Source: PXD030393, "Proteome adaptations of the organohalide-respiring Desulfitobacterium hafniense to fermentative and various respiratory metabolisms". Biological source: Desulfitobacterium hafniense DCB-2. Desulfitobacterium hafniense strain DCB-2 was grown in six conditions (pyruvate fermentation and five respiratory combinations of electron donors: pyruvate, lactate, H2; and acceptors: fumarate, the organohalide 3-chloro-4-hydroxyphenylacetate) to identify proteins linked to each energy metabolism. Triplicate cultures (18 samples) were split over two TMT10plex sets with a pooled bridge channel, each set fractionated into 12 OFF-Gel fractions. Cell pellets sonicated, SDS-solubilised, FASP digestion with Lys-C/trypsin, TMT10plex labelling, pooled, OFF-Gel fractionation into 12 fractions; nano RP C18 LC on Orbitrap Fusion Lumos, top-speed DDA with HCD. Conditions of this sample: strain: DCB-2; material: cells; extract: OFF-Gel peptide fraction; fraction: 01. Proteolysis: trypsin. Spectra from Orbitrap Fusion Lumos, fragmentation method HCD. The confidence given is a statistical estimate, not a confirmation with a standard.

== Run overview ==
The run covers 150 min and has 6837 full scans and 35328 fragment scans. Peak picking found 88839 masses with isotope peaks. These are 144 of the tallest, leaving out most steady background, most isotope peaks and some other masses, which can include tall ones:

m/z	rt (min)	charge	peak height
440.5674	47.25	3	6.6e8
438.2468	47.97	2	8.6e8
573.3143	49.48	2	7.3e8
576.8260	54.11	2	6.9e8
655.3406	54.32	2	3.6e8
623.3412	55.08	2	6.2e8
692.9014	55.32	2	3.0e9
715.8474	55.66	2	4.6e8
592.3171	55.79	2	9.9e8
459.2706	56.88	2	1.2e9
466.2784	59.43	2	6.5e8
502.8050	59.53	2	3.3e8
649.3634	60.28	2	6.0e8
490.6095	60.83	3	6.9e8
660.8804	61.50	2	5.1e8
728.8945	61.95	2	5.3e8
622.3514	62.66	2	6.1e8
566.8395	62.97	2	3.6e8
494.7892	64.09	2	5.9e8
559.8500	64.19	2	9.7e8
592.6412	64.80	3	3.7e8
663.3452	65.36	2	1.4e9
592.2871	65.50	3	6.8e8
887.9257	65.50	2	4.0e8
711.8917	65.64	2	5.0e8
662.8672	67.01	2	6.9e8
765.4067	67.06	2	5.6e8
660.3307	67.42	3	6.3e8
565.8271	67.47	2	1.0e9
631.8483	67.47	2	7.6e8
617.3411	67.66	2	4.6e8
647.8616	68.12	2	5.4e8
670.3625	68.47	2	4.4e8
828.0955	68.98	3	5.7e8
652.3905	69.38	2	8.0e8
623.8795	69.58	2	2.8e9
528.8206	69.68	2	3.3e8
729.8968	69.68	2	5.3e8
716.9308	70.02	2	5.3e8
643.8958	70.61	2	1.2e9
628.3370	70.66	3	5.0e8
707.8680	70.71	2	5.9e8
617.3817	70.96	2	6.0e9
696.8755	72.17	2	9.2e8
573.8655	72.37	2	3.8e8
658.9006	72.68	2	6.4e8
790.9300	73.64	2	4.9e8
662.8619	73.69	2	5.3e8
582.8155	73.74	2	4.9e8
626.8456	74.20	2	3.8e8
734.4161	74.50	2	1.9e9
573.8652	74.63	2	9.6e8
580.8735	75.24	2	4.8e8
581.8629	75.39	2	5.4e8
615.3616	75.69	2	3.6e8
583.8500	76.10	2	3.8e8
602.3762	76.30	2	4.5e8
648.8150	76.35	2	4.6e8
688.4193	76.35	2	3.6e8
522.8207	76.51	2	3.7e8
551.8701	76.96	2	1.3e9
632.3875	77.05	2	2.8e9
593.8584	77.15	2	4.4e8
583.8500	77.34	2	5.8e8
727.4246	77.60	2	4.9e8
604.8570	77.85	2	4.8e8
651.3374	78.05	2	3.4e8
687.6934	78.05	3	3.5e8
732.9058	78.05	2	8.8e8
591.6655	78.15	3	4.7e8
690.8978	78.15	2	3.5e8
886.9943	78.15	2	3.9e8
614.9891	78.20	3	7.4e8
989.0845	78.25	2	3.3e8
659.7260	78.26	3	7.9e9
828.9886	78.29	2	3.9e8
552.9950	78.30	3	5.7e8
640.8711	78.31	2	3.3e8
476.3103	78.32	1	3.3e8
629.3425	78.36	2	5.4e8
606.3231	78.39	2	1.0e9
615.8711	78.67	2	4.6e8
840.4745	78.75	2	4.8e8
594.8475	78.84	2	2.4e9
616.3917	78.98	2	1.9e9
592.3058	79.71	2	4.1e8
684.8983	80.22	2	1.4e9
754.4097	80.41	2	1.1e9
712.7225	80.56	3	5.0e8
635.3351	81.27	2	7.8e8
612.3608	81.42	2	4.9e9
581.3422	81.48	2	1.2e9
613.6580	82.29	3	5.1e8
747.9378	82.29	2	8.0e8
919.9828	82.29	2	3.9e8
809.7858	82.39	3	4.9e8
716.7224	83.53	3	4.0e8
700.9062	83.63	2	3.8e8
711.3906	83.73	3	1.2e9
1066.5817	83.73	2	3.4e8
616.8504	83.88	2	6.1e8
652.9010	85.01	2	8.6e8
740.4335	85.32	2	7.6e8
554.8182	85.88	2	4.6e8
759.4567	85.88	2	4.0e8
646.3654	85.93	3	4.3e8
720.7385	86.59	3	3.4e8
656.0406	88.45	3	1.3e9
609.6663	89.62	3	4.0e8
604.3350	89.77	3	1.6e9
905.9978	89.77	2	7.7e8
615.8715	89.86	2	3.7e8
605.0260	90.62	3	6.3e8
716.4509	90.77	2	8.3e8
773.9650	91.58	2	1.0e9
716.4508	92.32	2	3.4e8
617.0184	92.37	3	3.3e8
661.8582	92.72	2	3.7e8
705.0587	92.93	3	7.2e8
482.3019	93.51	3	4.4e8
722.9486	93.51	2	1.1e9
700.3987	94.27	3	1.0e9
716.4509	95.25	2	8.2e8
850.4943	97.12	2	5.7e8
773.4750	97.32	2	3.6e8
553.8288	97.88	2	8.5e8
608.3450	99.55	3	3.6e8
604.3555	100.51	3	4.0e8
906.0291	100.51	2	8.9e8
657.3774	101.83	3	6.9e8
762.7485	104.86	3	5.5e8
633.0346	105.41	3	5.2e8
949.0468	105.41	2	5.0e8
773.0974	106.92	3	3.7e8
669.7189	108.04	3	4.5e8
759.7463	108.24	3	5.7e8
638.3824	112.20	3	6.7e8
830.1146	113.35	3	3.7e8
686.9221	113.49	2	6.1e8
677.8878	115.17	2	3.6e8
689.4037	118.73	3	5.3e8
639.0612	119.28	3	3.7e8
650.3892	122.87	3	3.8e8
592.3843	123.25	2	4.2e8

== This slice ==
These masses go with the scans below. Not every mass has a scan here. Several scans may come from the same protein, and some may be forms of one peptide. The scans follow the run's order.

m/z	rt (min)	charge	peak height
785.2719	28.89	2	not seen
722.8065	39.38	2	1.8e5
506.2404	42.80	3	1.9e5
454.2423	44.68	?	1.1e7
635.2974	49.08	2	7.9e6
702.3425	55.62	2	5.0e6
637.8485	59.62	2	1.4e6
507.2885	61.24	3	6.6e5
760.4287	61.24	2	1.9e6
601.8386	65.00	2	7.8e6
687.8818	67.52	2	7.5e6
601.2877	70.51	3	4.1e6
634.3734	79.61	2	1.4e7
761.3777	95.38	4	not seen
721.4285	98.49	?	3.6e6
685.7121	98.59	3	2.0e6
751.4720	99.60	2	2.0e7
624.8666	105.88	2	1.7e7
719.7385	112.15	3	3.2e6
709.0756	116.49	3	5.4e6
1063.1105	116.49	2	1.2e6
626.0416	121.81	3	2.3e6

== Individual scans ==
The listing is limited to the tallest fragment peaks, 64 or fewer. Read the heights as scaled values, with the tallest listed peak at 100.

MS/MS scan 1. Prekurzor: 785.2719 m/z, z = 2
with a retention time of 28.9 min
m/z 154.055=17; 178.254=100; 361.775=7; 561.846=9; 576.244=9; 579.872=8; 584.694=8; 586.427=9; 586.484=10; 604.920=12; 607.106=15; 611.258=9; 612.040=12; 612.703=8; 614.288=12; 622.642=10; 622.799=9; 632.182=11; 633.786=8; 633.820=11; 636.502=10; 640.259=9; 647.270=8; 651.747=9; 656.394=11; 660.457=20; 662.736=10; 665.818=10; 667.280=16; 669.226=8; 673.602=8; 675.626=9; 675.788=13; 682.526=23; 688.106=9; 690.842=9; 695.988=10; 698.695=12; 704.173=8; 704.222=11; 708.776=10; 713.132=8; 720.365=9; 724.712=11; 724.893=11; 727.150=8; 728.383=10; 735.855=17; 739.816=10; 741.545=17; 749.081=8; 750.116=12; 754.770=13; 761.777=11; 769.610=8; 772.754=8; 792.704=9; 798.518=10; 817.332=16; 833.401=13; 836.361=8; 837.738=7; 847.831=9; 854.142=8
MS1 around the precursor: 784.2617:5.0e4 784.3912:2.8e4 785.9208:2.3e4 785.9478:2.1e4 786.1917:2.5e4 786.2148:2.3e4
Identified fragments: no assignments
ID: unassigned

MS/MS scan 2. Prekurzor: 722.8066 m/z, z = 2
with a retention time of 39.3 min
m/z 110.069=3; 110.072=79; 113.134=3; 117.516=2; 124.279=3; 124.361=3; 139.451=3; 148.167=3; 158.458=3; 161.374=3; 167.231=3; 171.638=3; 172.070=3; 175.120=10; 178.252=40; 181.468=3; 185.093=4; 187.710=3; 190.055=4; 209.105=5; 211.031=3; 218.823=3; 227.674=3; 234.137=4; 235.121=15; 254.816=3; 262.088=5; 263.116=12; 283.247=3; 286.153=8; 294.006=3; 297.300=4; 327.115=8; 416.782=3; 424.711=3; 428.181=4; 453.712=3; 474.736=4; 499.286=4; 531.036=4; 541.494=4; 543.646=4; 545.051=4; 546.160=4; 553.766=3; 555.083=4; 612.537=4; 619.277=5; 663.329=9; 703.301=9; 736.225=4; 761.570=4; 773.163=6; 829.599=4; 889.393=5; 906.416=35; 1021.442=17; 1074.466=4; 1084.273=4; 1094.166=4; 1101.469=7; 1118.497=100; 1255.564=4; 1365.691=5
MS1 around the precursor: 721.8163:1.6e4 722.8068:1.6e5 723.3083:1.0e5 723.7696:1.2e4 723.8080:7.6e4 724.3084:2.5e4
Identified fragments: 175.120 [y1] | 663.329 [y5] | 906.416 [y7] | 453.712 [y7^2] | 1021.442 [y8] | 1118.497 [y9] | 1255.564 [y10] | 190.055 [b1] | 327.115 [b2] | 286.153 [y2-NH3] | 889.393 [y7-NH3] | 1101.469 [y9-NH3] | 619.277 [y10-H2O^2] | 263.116 [b2-CH4SO] | 235.121 [int(HP)] | 262.088 [int(TC[Carbamidomethyl])] | 110.072 [Imm-H]
ID: [Acetyl]-M[Oxidation]HPDNETC[Carbamidomethyl]VQR
Confidence: firm, 99%
Could also be: none in contention
From: Uncharacterized protein (Dhaf_4669, B8FXR5)

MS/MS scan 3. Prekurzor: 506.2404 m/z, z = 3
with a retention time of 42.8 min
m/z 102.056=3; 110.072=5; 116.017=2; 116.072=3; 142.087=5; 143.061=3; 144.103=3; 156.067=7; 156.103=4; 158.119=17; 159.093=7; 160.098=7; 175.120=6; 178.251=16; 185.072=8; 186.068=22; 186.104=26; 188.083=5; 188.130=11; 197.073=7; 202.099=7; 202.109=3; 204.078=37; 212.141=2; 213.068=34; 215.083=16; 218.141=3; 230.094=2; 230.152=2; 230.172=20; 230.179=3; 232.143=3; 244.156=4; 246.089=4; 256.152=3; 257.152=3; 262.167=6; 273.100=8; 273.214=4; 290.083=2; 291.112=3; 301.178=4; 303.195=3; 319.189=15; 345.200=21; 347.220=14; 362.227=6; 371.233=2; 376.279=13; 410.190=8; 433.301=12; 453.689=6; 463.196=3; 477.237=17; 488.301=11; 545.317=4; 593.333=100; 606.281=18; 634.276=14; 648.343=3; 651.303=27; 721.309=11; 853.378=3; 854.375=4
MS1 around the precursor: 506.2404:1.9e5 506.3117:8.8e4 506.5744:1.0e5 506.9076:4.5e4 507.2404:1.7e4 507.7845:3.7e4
Identified fragments: no assignments
ID: no confident match

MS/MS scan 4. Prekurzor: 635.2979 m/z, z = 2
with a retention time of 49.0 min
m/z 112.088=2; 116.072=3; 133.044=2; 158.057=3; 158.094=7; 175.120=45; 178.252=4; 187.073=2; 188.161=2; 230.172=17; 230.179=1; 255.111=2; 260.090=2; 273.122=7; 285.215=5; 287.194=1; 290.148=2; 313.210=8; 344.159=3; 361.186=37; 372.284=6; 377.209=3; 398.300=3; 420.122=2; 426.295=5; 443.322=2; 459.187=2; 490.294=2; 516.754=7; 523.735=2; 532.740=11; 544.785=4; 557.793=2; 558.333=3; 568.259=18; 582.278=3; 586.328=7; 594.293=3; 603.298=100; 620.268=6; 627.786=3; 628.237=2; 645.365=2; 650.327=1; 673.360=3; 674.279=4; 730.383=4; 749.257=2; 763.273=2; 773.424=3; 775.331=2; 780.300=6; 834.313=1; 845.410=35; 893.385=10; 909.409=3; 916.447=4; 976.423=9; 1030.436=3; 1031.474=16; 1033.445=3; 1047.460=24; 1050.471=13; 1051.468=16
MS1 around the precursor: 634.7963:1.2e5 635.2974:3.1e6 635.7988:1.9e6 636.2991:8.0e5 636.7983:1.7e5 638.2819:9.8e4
Identified fragments: 175.120 [y1] | 290.148 [y2] | 361.186 [y3] | 620.268 [y6] | 780.300 [y7] | 893.385 [y8] | 377.209 [b1] | 490.294 [b2] | 650.327 [b3] | 909.409 [b6] | 158.094 [y1-NH3] | 273.122 [y2-NH3] | 344.159 [y3-NH3] | 459.187 [y4-NH3] | 763.273 [y7-NH3] | 426.295 [b2-CH4SO] | 586.328 [b3-CH4SO] | 673.360 [b4-CH4SO] | 730.383 [b5-CH4SO] | 845.410 [b6-CH4SO] | 916.447 [b7-CH4SO] | 1031.474 [b8-CH4SO] | 603.298 [parent-CH4SO^2] | 260.090 [int(SGD)] | 420.122 [int(C[Carbamidomethyl]SGD)] | 112.088 [Imm-R-NH3] | 133.044 [Imm-C(cam)] | 230.172 [cleaved tag]
ID: [TMT6plex]-M[Oxidation]LC[Carbamidomethyl]SGDADR
Confidence: firm, 99%
Could also be: none in contention
From: Uncharacterized protein (Dhaf_2711, B8FWC5)

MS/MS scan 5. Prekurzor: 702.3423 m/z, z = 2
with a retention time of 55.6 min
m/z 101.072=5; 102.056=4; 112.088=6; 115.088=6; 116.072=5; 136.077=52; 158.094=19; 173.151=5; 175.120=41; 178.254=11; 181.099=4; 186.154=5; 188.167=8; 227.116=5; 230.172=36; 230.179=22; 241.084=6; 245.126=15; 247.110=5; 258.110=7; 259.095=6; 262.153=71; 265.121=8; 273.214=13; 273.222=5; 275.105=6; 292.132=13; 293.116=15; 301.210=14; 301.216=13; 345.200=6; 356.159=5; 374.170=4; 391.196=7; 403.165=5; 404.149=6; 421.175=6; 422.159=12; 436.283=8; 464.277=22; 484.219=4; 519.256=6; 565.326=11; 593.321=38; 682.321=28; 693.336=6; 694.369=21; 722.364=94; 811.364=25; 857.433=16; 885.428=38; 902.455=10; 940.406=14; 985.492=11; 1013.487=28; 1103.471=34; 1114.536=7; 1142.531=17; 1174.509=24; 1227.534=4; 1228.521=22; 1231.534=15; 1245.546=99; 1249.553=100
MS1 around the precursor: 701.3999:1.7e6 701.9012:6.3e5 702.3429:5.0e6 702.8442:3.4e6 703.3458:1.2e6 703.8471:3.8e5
Identified fragments: 175.120 [y1] | 262.153 [y2] | 391.196 [y3] | 519.256 [y4] | 682.321 [y5] | 811.364 [y6] | 940.406 [y7] | 1103.471 [y8] | 301.210 [b1] | 464.277 [b2] | 593.321 [b3] | 722.364 [b4] | 885.428 [b5] | 1013.487 [b6] | 1142.531 [b7] | 158.094 [y1-NH3] | 245.126 [y2-NH3] | 374.170 [y3-NH3] | 273.214 [a1] | 436.283 [a2] | 565.326 [a3] | 694.369 [a4] | 857.433 [a5] | 985.492 [a6] | 1114.536 [a7] | 693.336 [parent-H2O^2] | 241.084 [int(EE-H2O)] | 258.110 [int(QE)] | 259.095 [int(EE)] | 265.121 [int(YE-CO)] | 275.105 [int(YE-H2O)] | 292.132 [int(YQ)] | 293.116 [int(YE)] | 403.165 [int(EYQ-H2O)] | 404.149 [int(YEE-H2O)] | 421.175 [int(EYQ)] | 422.159 [int(YEE)] | 101.072 [Imm-Q] | 102.056 [Imm-E] | 112.088 [Imm-R-NH3] | 136.077 [Imm-Y] | 230.172 [cleaved tag]
ID: [TMT6plex]-AYEEYQESR
Confidence: firm, 99%
Could also be: none in contention
From: Phosphoribosylformylglycinamidine synthase (Dhaf_1471, B8FNZ8)

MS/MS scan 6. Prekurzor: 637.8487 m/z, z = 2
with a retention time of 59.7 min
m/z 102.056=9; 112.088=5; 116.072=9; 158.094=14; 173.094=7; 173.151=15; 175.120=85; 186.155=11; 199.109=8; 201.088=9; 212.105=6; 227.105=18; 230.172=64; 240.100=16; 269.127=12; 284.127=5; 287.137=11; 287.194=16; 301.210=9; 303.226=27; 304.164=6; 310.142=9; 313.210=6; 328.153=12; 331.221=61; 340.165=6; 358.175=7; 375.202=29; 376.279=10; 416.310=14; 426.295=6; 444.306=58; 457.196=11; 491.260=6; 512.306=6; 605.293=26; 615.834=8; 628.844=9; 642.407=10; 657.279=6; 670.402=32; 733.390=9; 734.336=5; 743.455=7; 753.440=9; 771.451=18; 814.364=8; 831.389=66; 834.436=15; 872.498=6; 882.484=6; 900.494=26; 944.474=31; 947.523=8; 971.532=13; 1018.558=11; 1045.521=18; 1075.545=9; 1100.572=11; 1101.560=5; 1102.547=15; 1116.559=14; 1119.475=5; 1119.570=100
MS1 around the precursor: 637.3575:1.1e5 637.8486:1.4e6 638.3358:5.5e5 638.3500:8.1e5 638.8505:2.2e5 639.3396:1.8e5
Identified fragments: 175.120 [y1] | 304.164 [y2] | 375.202 [y3] | 605.293 [y5] | 734.336 [y6] | 831.389 [y7] | 944.474 [y8] | 331.221 [b1] | 444.306 [b2] | 670.402 [b4] | 771.451 [b5] | 900.494 [b6] | 971.532 [b7] | 1100.572 [b8] | 158.094 [y1-NH3] | 287.137 [y2-NH3] | 358.175 [y3-NH3] | 814.364 [y7-NH3] | 426.295 [b2-H2O] | 753.440 [b5-H2O] | 882.484 [b6-H2O] | 303.226 [a1] | 416.310 [a2] | 642.407 [a4] | 743.455 [a5] | 872.498 [a6] | 628.844 [parent-H2O^2] | 173.094 [int(EA-CO)] | 199.109 [int(PE-CO)] | 201.088 [int(EA)] | 227.105 [int(PE)] | 310.142 [int(PET-H2O)] | 328.153 [int(PET)] | 457.196 [int(PETE)] | 657.279 [int(PETEAE)] | 102.056 [Imm-E] | 112.088 [Imm-R-NH3] | 230.172 [cleaved tag]
ID: [TMT6plex]-TLPETEAER
Confidence: firm, 99%
Could also be: none in contention
From: Uncharacterized protein (Dhaf_0825, B8FX02)

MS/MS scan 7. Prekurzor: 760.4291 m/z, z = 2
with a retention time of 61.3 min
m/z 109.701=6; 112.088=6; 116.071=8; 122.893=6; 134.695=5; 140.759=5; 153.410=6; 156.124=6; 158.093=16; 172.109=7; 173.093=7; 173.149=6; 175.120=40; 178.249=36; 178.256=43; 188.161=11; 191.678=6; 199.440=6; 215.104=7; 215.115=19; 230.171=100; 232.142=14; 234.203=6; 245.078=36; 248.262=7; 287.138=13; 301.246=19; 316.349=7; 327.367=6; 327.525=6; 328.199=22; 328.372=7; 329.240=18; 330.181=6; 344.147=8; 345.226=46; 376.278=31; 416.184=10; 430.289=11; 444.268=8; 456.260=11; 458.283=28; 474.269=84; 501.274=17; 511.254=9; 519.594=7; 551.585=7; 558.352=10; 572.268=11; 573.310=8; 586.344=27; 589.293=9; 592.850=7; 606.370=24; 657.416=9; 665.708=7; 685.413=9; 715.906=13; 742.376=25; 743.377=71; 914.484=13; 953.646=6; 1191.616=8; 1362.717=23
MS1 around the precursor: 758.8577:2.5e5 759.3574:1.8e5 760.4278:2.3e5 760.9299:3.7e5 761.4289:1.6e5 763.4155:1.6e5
Identified fragments: 376.278 [y1] | 606.370 [y3] | 1191.616 [y8] | 329.240 [b1] | 458.283 [b2] | 586.344 [b3] | 685.413 [b4] | 914.484 [b6] | 301.246 [a1] | 430.289 [a2] | 558.352 [a3] | 657.416 [a4] | 230.171 [cleaved tag]
ID: [TMT6plex]-VEQVNDTEK[TMT6plex]
Confidence: firm, 98%
Could also be: none in contention
From: FAD-dependent pyridine nucleotide-disulphide oxidoreductase (Dhaf_3154, B8G1C4)

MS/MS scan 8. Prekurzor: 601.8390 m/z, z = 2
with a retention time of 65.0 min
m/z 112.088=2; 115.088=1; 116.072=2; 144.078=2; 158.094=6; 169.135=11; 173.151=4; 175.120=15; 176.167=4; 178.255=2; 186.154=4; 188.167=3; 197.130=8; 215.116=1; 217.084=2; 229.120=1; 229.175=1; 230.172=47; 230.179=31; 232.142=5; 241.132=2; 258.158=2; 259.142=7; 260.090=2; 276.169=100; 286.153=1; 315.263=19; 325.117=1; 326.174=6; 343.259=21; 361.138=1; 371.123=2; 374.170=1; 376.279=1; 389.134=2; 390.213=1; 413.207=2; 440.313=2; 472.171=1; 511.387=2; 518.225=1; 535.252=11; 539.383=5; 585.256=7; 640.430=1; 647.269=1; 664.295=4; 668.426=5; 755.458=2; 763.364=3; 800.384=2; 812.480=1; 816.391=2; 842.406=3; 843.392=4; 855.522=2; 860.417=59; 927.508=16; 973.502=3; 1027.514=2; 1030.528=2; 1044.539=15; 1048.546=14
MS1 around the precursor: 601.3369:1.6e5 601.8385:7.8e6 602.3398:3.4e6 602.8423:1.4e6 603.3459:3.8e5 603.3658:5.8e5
Identified fragments: 175.120 [y1] | 276.169 [y2] | 535.252 [y5] | 664.295 [y6] | 763.364 [y7] | 860.417 [y8] | 343.259 [b1] | 440.313 [b2] | 539.383 [b3] | 668.426 [b4] | 755.458 [b5] | 812.480 [b6] | 927.508 [b7] | 158.094 [y1-NH3] | 258.158 [y2-H2O] | 259.142 [y2-NH3] | 374.170 [y3-NH3] | 518.225 [y5-NH3] | 647.269 [y6-NH3] | 842.406 [y8-H2O] | 843.392 [y8-NH3] | 315.263 [a1] | 511.387 [a3] | 640.430 [a4] | 169.135 [int(PV-CO)] | 197.130 [int(PV)] | 217.084 [int(ES)] | 229.120 [int(VE)] | 260.090 [int(SGD)] | 326.174 [int(PVE)] | 361.138 [int(SGDT)] | 389.134 [int(ESGD)] | 413.207 [int(PVES)] | 585.256 [int(PVESGD)] | 112.088 [Imm-R-NH3] | 230.172 [cleaved tag]
ID: [TMT6plex]-IPVESGDTR
Confidence: firm, 99%
Could also be: none in contention
From: Phosphoribosylformylglycinamidine synthase (Dhaf_1471, B8FNZ8)

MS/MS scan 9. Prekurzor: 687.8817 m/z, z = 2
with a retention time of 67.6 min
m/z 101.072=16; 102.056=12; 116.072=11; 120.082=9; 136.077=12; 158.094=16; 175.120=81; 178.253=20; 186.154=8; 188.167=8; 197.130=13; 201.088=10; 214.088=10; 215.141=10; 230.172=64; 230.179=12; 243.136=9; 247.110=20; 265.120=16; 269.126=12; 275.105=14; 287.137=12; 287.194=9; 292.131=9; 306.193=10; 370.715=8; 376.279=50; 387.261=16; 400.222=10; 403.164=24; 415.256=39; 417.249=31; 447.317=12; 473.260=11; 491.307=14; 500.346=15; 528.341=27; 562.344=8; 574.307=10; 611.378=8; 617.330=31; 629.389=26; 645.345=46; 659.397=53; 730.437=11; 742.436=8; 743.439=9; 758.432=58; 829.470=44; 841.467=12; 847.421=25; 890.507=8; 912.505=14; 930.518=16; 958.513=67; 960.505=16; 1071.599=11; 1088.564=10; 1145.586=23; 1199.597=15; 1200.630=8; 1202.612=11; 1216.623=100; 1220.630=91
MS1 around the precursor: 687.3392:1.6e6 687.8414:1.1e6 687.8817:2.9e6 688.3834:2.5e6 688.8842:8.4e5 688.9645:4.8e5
Identified fragments: 175.120 [y1] | 417.249 [y3] | 617.330 [y5] | 847.421 [y7] | 960.505 [y8] | 1088.564 [y9] | 287.194 [b1] | 415.256 [b2] | 528.341 [b3] | 629.389 [b4] | 758.432 [b5] | 829.470 [b6] | 958.513 [b7] | 1071.599 [b8] | 1200.630 [b9] | 158.094 [y1-NH3] | 287.137 [y2-NH3] | 400.222 [y3-NH3] | 611.378 [b4-H2O] | 387.261 [a2] | 500.346 [a3] | 730.437 [a5] | 930.518 [a7] | 101.072 [Imm-Q] | 102.056 [Imm-E] | 230.172 [cleaved tag]
ID: [TMT6plex]-GQITEAELER
Confidence: firm, 99%
Could also be: none in contention
From: Phosphoribosylformylglycinamidine synthase (Dhaf_1471, B8FNZ8)

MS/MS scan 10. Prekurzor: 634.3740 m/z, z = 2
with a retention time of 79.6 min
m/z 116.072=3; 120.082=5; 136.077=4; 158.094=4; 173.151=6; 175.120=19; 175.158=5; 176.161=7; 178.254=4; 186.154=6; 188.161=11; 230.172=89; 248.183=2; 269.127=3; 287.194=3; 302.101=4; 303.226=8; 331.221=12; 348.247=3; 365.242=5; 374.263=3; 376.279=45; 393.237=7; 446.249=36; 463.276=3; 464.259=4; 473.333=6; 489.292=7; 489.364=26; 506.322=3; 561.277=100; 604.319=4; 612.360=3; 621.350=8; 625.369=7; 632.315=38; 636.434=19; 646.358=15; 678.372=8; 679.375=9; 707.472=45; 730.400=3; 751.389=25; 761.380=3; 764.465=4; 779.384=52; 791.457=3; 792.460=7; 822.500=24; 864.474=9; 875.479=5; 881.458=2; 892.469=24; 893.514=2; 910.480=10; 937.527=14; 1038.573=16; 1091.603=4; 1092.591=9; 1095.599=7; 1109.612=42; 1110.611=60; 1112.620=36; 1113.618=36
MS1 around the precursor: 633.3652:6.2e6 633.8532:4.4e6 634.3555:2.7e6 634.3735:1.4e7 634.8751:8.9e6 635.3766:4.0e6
Identified fragments: 376.279 [y1] | 489.364 [y2] | 636.434 [y3] | 707.472 [y4] | 822.500 [y5] | 937.527 [y6] | 331.221 [b1] | 446.249 [b2] | 561.277 [b3] | 632.315 [b4] | 779.384 [b5] | 892.469 [b6] | 761.380 [b5-H2O] | 303.226 [a1] | 604.319 [a4] | 751.389 [a5] | 864.474 [a6] | 625.369 [parent-H2O^2] | 302.101 [int(DDA)] | 120.082 [Imm-F] | 230.172 [cleaved tag]
ID: [TMT6plex]-TDDAFLK[TMT6plex]
Confidence: firm, 99%
Could also be: none in contention
From: Metal-dependent carboxypeptidase (Dhaf_2889, B8FXJ3)
Another precursor seems to contribute: [TMT6plex]-YLDGLTAER [z=2] - 175.120 [y1] | 506.322 [b2] | 621.350 [b3] | 646.358 [y6] | 678.372 [b4] | 791.457 [b5] | 1092.591 [b8]

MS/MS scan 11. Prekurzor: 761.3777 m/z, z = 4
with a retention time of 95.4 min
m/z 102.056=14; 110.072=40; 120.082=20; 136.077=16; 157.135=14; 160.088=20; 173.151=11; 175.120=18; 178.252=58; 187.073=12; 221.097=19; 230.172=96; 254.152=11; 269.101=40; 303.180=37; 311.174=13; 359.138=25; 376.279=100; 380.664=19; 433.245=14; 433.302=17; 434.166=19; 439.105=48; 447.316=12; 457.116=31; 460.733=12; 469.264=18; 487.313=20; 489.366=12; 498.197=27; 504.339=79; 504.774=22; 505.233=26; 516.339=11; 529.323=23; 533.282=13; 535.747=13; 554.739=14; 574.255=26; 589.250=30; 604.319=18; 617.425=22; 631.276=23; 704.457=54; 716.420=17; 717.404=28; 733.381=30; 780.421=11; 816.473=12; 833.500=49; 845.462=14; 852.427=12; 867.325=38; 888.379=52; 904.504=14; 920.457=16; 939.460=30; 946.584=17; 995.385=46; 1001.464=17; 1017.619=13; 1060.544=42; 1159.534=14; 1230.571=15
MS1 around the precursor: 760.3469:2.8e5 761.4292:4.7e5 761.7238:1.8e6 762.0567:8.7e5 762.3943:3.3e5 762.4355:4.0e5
Identified fragments: no assignments
ID: no reliable match

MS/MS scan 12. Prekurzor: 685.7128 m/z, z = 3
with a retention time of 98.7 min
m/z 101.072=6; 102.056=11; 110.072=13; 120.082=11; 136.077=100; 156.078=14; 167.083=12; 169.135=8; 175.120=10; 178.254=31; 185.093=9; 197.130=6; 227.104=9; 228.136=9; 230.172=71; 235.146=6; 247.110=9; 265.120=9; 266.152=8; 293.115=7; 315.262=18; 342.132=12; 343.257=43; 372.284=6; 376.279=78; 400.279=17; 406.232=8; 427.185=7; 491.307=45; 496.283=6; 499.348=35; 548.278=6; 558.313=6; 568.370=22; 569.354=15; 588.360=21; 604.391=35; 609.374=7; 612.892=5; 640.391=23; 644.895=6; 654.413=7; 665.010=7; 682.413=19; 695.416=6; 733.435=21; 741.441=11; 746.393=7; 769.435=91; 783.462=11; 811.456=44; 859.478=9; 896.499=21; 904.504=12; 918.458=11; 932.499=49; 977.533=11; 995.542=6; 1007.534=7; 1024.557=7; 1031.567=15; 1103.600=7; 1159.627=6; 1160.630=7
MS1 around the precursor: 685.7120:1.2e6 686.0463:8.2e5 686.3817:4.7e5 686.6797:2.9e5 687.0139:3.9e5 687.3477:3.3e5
Identified fragments: 376.279 [y1] | 491.307 [y2] | 604.391 [y3] | 733.435 [y4] | 896.499 [y5] | 1024.557 [y6] | 343.257 [b1] | 569.354 [b3] | 640.391 [b4] | 769.435 [b5] | 932.499 [b6] | 1031.567 [b7] | 1159.627 [b8] | 1007.534 [y6-NH3] | 315.262 [a1] | 741.441 [a5] | 904.504 [a6] | 227.104 [int(PE)] | 228.136 [int(VQ)] | 265.120 [int(EY-CO)] | 293.115 [int(EY)] | 427.185 [int(PEAE)] | 101.072 [Imm-Q] | 102.056 [Imm-E] | 136.077 [Imm-Y] | 230.172 [cleaved tag] | 1160.630 [b8 isotope]
ID: [TMT6plex]-IPEAEYVQYEIDK[TMT6plex]
Confidence: firm, 99%
Could also be: none in contention
From: Metal-dependent carboxypeptidase (Dhaf_2889, B8FXJ3)

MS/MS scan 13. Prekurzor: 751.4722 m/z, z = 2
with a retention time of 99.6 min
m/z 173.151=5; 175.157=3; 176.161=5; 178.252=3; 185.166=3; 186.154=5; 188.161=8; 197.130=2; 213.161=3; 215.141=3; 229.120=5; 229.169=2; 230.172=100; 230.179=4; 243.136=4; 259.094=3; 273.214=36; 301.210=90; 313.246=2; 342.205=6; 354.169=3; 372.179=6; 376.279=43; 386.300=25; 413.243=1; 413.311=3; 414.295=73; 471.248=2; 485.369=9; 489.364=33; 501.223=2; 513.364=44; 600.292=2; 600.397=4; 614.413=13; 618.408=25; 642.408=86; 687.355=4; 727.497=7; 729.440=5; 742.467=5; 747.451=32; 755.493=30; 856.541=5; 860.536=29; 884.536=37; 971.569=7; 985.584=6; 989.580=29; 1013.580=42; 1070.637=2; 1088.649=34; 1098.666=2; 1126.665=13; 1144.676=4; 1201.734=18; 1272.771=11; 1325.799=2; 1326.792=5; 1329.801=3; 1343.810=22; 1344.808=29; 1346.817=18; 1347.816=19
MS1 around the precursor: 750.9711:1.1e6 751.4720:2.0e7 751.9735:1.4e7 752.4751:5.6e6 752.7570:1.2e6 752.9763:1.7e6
Identified fragments: 376.279 [y1] | 489.364 [y2] | 618.408 [y3] | 747.451 [y4] | 860.536 [y5] | 989.580 [y6] | 1088.649 [y7] | 1201.734 [y8] | 301.210 [b1] | 414.295 [b2] | 513.364 [b3] | 642.408 [b4] | 755.493 [b5] | 884.536 [b6] | 1013.580 [b7] | 1126.665 [b8] | 600.397 [y3-H2O] | 729.440 [y4-H2O] | 971.569 [y6-H2O] | 1070.637 [y7-H2O] | 273.214 [a1] | 386.300 [a2] | 485.369 [a3] | 614.413 [a4] | 727.497 [a5] | 856.541 [a6] | 985.584 [a7] | 1098.666 [a8] | 742.467 [parent-H2O^2] | 185.166 [int(IV-CO)] | 213.161 [int(IV)] | 215.141 [int(EI-CO)] | 229.120 [int(VE)] | 243.136 [int(EI)] | 259.094 [int(EE)] | 342.205 [int(IVE)] | 354.169 [int(EIE-H2O)] | 372.179 [int(EIE)] | 471.248 [int(VEIE)] | 501.223 [int(EIEE)] | 230.172 [cleaved tag]
ID: [TMT6plex]-AIVEIEELK[TMT6plex]
Confidence: firm, 99%
Could also be: none in contention
From: Metal-dependent carboxypeptidase (Dhaf_2889, B8FXJ3)

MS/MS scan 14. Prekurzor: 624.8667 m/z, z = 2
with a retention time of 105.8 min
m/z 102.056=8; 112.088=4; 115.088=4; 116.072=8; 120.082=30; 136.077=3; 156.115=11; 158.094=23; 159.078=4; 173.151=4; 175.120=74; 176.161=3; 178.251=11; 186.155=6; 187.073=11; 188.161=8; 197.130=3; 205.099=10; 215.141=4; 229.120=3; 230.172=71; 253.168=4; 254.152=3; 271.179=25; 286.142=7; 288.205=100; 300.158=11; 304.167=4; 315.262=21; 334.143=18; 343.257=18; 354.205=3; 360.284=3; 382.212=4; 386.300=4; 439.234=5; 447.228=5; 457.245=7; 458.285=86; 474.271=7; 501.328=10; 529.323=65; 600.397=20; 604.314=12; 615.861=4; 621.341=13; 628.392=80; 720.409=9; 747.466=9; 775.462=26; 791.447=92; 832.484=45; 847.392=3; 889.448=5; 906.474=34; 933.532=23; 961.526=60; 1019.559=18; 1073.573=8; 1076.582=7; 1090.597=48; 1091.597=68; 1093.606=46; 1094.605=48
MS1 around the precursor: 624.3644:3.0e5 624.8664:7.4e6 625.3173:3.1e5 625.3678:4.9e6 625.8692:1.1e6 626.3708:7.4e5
Identified fragments: 175.120 [y1] | 288.205 [y2] | 474.271 [y4] | 621.341 [y5] | 720.409 [y6] | 791.447 [y7] | 906.474 [y8] | 343.257 [b1] | 458.285 [b2] | 529.323 [b3] | 628.392 [b4] | 775.462 [b5] | 832.484 [b6] | 961.526 [b7] | 158.094 [y1-NH3] | 271.179 [y2-NH3] | 457.245 [y4-NH3] | 604.314 [y5-NH3] | 889.448 [y8-NH3] | 315.262 [a1] | 501.328 [a3] | 600.397 [a4] | 747.466 [a5] | 933.532 [a7] | 615.861 [parent-H2O^2] | 159.078 [int(DA-CO)] | 187.073 [int(DA)] | 205.099 [int(FG)] | 286.142 [int(DAV)] | 300.158 [int(GEL)] | 304.167 [int(VFG)] | 334.143 [int(FGE)] | 447.228 [int(FGEL)] | 102.056 [Imm-E] | 112.088 [Imm-R-NH3] | 120.082 [Imm-F] | 230.172 [cleaved tag]
ID: [TMT6plex]-LDAVFGELR
Confidence: firm, 99%
Could also be: none in contention
From: Metal-dependent carboxypeptidase (Dhaf_2889, B8FXJ3)

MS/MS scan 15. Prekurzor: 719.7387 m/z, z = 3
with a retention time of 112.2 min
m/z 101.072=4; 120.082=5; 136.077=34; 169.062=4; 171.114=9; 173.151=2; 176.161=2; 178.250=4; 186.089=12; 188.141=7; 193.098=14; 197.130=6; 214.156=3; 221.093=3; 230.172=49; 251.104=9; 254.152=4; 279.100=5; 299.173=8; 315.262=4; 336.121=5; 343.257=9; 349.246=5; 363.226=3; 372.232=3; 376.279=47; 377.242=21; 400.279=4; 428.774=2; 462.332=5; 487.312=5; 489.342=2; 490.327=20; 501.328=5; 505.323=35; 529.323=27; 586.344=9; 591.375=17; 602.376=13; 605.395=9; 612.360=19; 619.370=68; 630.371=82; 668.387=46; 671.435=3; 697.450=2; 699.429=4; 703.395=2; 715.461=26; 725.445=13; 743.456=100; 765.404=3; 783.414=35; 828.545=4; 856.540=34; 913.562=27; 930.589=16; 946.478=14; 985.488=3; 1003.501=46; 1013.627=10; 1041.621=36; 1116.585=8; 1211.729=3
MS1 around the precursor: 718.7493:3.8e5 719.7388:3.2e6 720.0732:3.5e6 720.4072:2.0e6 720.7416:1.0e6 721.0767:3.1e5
Identified fragments: 376.279 [y1] | 505.323 [y2] | 668.387 [y3] | 783.414 [y4] | 946.478 [y5] | 1003.501 [y6] | 1116.585 [y7] | 343.257 [b1] | 400.279 [b2] | 529.323 [b3] | 630.371 [b4] | 743.456 [b5] | 856.540 [b6] | 913.562 [b7] | 1041.621 [b8] | 1211.729 [b10] | 487.312 [y2-H2O] | 765.404 [y4-H2O] | 985.488 [y6-H2O] | 612.360 [b4-H2O] | 725.445 [b5-H2O] | 315.262 [a1] | 501.328 [a3] | 602.376 [a4] | 715.461 [a5] | 828.545 [a6] | 1013.627 [a8] | 171.114 [int(LG)] | 186.089 [int(GQ)] | 193.098 [int(GY-CO)] | 221.093 [int(GY)] | 251.104 [int(YD-CO)] | 279.100 [int(YD)] | 299.173 [int(LGQ)] | 336.121 [int(GYD)] | 101.072 [Imm-Q] | 136.077 [Imm-Y] | 230.172 [cleaved tag]
ID: [TMT6plex]-LGETILGQIGYDYEK[TMT6plex]
Confidence: firm, 99%
Could also be: none in contention
From: Metal-dependent carboxypeptidase (Dhaf_2889, B8FXJ3)

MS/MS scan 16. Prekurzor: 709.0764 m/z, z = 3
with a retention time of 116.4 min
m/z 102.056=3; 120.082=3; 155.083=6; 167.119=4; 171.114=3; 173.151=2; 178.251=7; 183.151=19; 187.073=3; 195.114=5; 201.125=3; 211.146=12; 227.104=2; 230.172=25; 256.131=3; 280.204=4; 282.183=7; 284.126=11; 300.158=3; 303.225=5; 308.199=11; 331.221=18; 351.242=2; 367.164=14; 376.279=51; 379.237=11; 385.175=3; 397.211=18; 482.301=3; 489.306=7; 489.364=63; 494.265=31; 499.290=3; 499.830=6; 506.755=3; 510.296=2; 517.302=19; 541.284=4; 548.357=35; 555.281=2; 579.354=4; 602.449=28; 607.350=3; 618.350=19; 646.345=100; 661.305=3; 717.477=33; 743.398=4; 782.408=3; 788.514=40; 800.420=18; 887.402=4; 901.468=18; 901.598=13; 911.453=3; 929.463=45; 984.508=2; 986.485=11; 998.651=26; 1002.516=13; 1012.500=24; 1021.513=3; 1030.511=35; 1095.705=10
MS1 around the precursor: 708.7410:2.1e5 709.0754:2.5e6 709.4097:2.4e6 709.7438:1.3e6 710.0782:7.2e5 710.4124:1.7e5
Identified fragments: 376.279 [y1] | 489.364 [y2] | 602.449 [y3] | 717.477 [y4] | 788.514 [y5] | 901.598 [y6] | 998.651 [y7] | 499.830 [y7^2] | 1095.705 [y8] | 548.357 [y8^2] | 331.221 [b1] | 517.302 [b2] | 646.345 [b3] | 743.398 [b4] | 800.420 [b5] | 929.463 [b6] | 1030.511 [b7] | 499.290 [b2-H2O] | 782.408 [b5-H2O] | 911.453 [b6-H2O] | 1012.500 [b7-H2O] | 303.225 [a1] | 489.306 [a2] | 618.350 [a3] | 901.468 [a6] | 1002.516 [a7] | 155.083 [int(PG)] | 167.119 [int(PP-CO)] | 183.151 [int(PL-CO)] | 187.073 [int(GE)] | 195.114 [int(PP)] | 211.146 [int(PL)] | 227.104 [int(EP)] | 282.183 [int(PLA)] | 284.126 [int(EPG)] | 300.158 [int(LAD)] | 308.199 [int(PPL)] | 379.237 [int(PPLA)] | 385.175 [int(PGET)] | 397.211 [int(PLAD)] | 494.265 [int(PPLAD)] | 510.296 [int(PLADI)] | 607.350 [int(PPLADI)] | 102.056 [Imm-E] | 230.172 [cleaved tag]
ID: [TMT6plex]-TWEPGETPPLADILK[TMT6plex]
Confidence: firm, 99%
Could also be: none in contention
From: Uncharacterized protein (Dhaf_4669, B8FXR5)

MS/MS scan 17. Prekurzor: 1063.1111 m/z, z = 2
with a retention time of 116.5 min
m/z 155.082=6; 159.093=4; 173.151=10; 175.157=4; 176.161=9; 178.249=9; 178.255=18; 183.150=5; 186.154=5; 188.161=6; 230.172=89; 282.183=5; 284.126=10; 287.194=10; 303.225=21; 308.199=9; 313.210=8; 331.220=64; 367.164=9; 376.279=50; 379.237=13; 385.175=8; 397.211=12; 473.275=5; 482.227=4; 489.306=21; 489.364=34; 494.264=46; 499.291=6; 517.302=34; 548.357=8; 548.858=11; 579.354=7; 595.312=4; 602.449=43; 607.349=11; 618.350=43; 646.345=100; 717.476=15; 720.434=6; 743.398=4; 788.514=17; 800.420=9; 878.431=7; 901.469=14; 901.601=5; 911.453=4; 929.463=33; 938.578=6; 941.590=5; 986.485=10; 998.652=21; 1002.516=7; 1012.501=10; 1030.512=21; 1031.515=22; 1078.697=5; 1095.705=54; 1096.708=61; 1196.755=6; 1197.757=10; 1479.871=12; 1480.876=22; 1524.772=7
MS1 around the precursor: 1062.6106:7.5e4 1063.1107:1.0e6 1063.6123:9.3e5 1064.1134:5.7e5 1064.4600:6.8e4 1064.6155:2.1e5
The same neutral mass as scan 16, at another charge and at about the same time. Shared peaks include that scan's y2, y3, y4, y5, y6, y7, y8 and y8^2.
Identified fragments: 376.279 [y1] | 489.364 [y2] | 602.449 [y3] | 717.476 [y4] | 788.514 [y5] | 901.601 [y6] | 998.652 [y7] | 1095.705 [y8] | 548.357 [y8^2] | 1196.755 [y9] | 1479.871 [y12] | 331.220 [b1] | 517.302 [b2] | 646.345 [b3] | 743.398 [b4] | 800.420 [b5] | 929.463 [b6] | 1030.512 [b7] | 499.291 [b2-H2O] | 911.453 [b6-H2O] | 1012.501 [b7-H2O] | 303.225 [a1] | 489.306 [a2] | 618.350 [a3] | 901.469 [a6] | 1002.516 [a7] | 155.082 [int(PG)] | 282.183 [int(PLA)] | 284.126 [int(EPG)] | 308.199 [int(PPL)] | 379.237 [int(PPLA)] | 385.175 [int(PGET)] | 397.211 [int(PLAD)] | 482.227 [int(PGETP)] | 494.264 [int(PPLAD)] | 607.349 [int(PPLADI)] | 159.093 [Imm-W] | 230.172 [cleaved tag] | 1031.515 [b7 isotope] | 1096.708 [y8 isotope]
ID: [TMT6plex]-TWEPGETPPLADILK[TMT6plex]
Confidence: firm, 99%
Could also be: none in contention
From: Uncharacterized protein (Dhaf_4669, B8FXR5)

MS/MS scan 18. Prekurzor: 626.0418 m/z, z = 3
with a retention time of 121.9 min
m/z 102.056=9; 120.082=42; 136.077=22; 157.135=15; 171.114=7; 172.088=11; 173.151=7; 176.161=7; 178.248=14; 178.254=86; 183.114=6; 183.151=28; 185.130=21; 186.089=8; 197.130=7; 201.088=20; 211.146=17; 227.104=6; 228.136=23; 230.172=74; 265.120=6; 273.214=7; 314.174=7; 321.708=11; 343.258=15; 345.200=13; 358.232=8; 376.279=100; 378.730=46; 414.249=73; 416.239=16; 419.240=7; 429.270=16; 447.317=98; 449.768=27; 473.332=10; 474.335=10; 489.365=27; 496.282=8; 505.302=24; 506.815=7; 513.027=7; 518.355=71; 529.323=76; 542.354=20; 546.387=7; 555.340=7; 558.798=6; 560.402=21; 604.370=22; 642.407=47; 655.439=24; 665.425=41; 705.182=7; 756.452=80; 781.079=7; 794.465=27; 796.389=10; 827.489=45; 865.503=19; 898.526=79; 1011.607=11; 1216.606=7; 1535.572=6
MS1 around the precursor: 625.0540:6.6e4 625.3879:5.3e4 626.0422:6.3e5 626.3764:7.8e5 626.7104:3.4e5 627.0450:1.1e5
Identified fragments: 376.279 [y1] | 447.317 [y2] | 518.355 [y3] | 665.425 [y4] | 794.465 [y5] | 865.503 [y6] | 345.200 [b1] | 416.239 [b2] | 529.323 [b3] | 642.407 [b4] | 756.452 [b5] | 827.489 [b6] | 898.526 [b7] | 1011.607 [b8] | 157.135 [int(AI-CO)] | 185.130 [int(AI)] | 186.089 [int(NA)] | 201.088 [int(AE)] | 228.136 [int(IN)] | 314.174 [int(LAE)] | 102.056 [Imm-E] | 120.082 [Imm-F] | 230.172 [cleaved tag]
ID: [TMT6plex]-DAIINAALAEFAAK[TMT6plex]
Confidence: firm, 99%
Could also be: none in contention
From: Transcriptional regulator, TetR family (Dhaf_3295, B8G2G3)

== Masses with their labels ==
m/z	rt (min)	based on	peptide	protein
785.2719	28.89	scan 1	no label	-
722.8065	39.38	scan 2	[Acetyl]-M[Oxidation]HPDNETC[Carbamidomethyl]VQR	Uncharacterized protein (B8FXR5)
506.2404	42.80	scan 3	no label	-
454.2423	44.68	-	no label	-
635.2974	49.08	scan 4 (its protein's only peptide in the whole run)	[TMT6plex]-M[Oxidation]LC[Carbamidomethyl]SGDADR	Uncharacterized protein (B8FWC5) (rests on one peptide)
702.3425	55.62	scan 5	[TMT6plex]-AYEEYQESR	Phosphoribosylformylglycinamidine synthase (B8FNZ8)
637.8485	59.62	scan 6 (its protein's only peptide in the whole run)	[TMT6plex]-TLPETEAER	Uncharacterized protein (B8FX02) (rests on one peptide)
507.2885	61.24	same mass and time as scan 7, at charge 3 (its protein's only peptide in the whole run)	[TMT6plex]-VEQVNDTEK[TMT6plex]	FAD-dependent pyridine nucleotide-disulphide oxidoreductase (B8G1C4) (rests on one peptide)
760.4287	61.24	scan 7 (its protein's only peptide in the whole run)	[TMT6plex]-VEQVNDTEK[TMT6plex]	FAD-dependent pyridine nucleotide-disulphide oxidoreductase (B8G1C4) (rests on one peptide)
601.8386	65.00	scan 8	[TMT6plex]-IPVESGDTR	Phosphoribosylformylglycinamidine synthase (B8FNZ8)
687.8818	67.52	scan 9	[TMT6plex]-GQITEAELER	Phosphoribosylformylglycinamidine synthase (B8FNZ8)
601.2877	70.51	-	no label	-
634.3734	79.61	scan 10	[TMT6plex]-TDDAFLK[TMT6plex]	Metal-dependent carboxypeptidase (B8FXJ3)
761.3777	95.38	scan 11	no label	-
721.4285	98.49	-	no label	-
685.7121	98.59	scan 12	[TMT6plex]-IPEAEYVQYEIDK[TMT6plex]	Metal-dependent carboxypeptidase (B8FXJ3)
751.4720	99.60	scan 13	[TMT6plex]-AIVEIEELK[TMT6plex]	Metal-dependent carboxypeptidase (B8FXJ3)
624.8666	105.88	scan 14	[TMT6plex]-LDAVFGELR	Metal-dependent carboxypeptidase (B8FXJ3)
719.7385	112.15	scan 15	[TMT6plex]-LGETILGQIGYDYEK[TMT6plex]	Metal-dependent carboxypeptidase (B8FXJ3)
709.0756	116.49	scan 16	[TMT6plex]-TWEPGETPPLADILK[TMT6plex]	Uncharacterized protein (B8FXR5)
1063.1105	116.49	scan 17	[TMT6plex]-TWEPGETPPLADILK[TMT6plex]	Uncharacterized protein (B8FXR5)
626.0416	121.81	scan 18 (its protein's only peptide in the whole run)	[TMT6plex]-DAIINAALAEFAAK[TMT6plex]	Transcriptional regulator, TetR family (B8G2G3) (rests on one peptide)

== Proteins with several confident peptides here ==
- Scans 2, 16 and 17: 2 peptides of Uncharacterized protein (Dhaf_4669, B8FXR5). These scans cover residues 1-11 and 22-36 of its 121 residues.
- Scans 5, 8 and 9: 3 peptides of Phosphoribosylformylglycinamidine synthase (Dhaf_1471, B8FNZ8). These scans cover residues 127-136, 255-263 and 721-729 of its 1284 residues.
- Scans 10, 12, 13, 14 and 15: 5 peptides of Metal-dependent carboxypeptidase (Dhaf_2889, B8FXJ3). These scans cover residues 5-13, 99-111, 171-179, 196-202 and 213-227 of its 502 residues.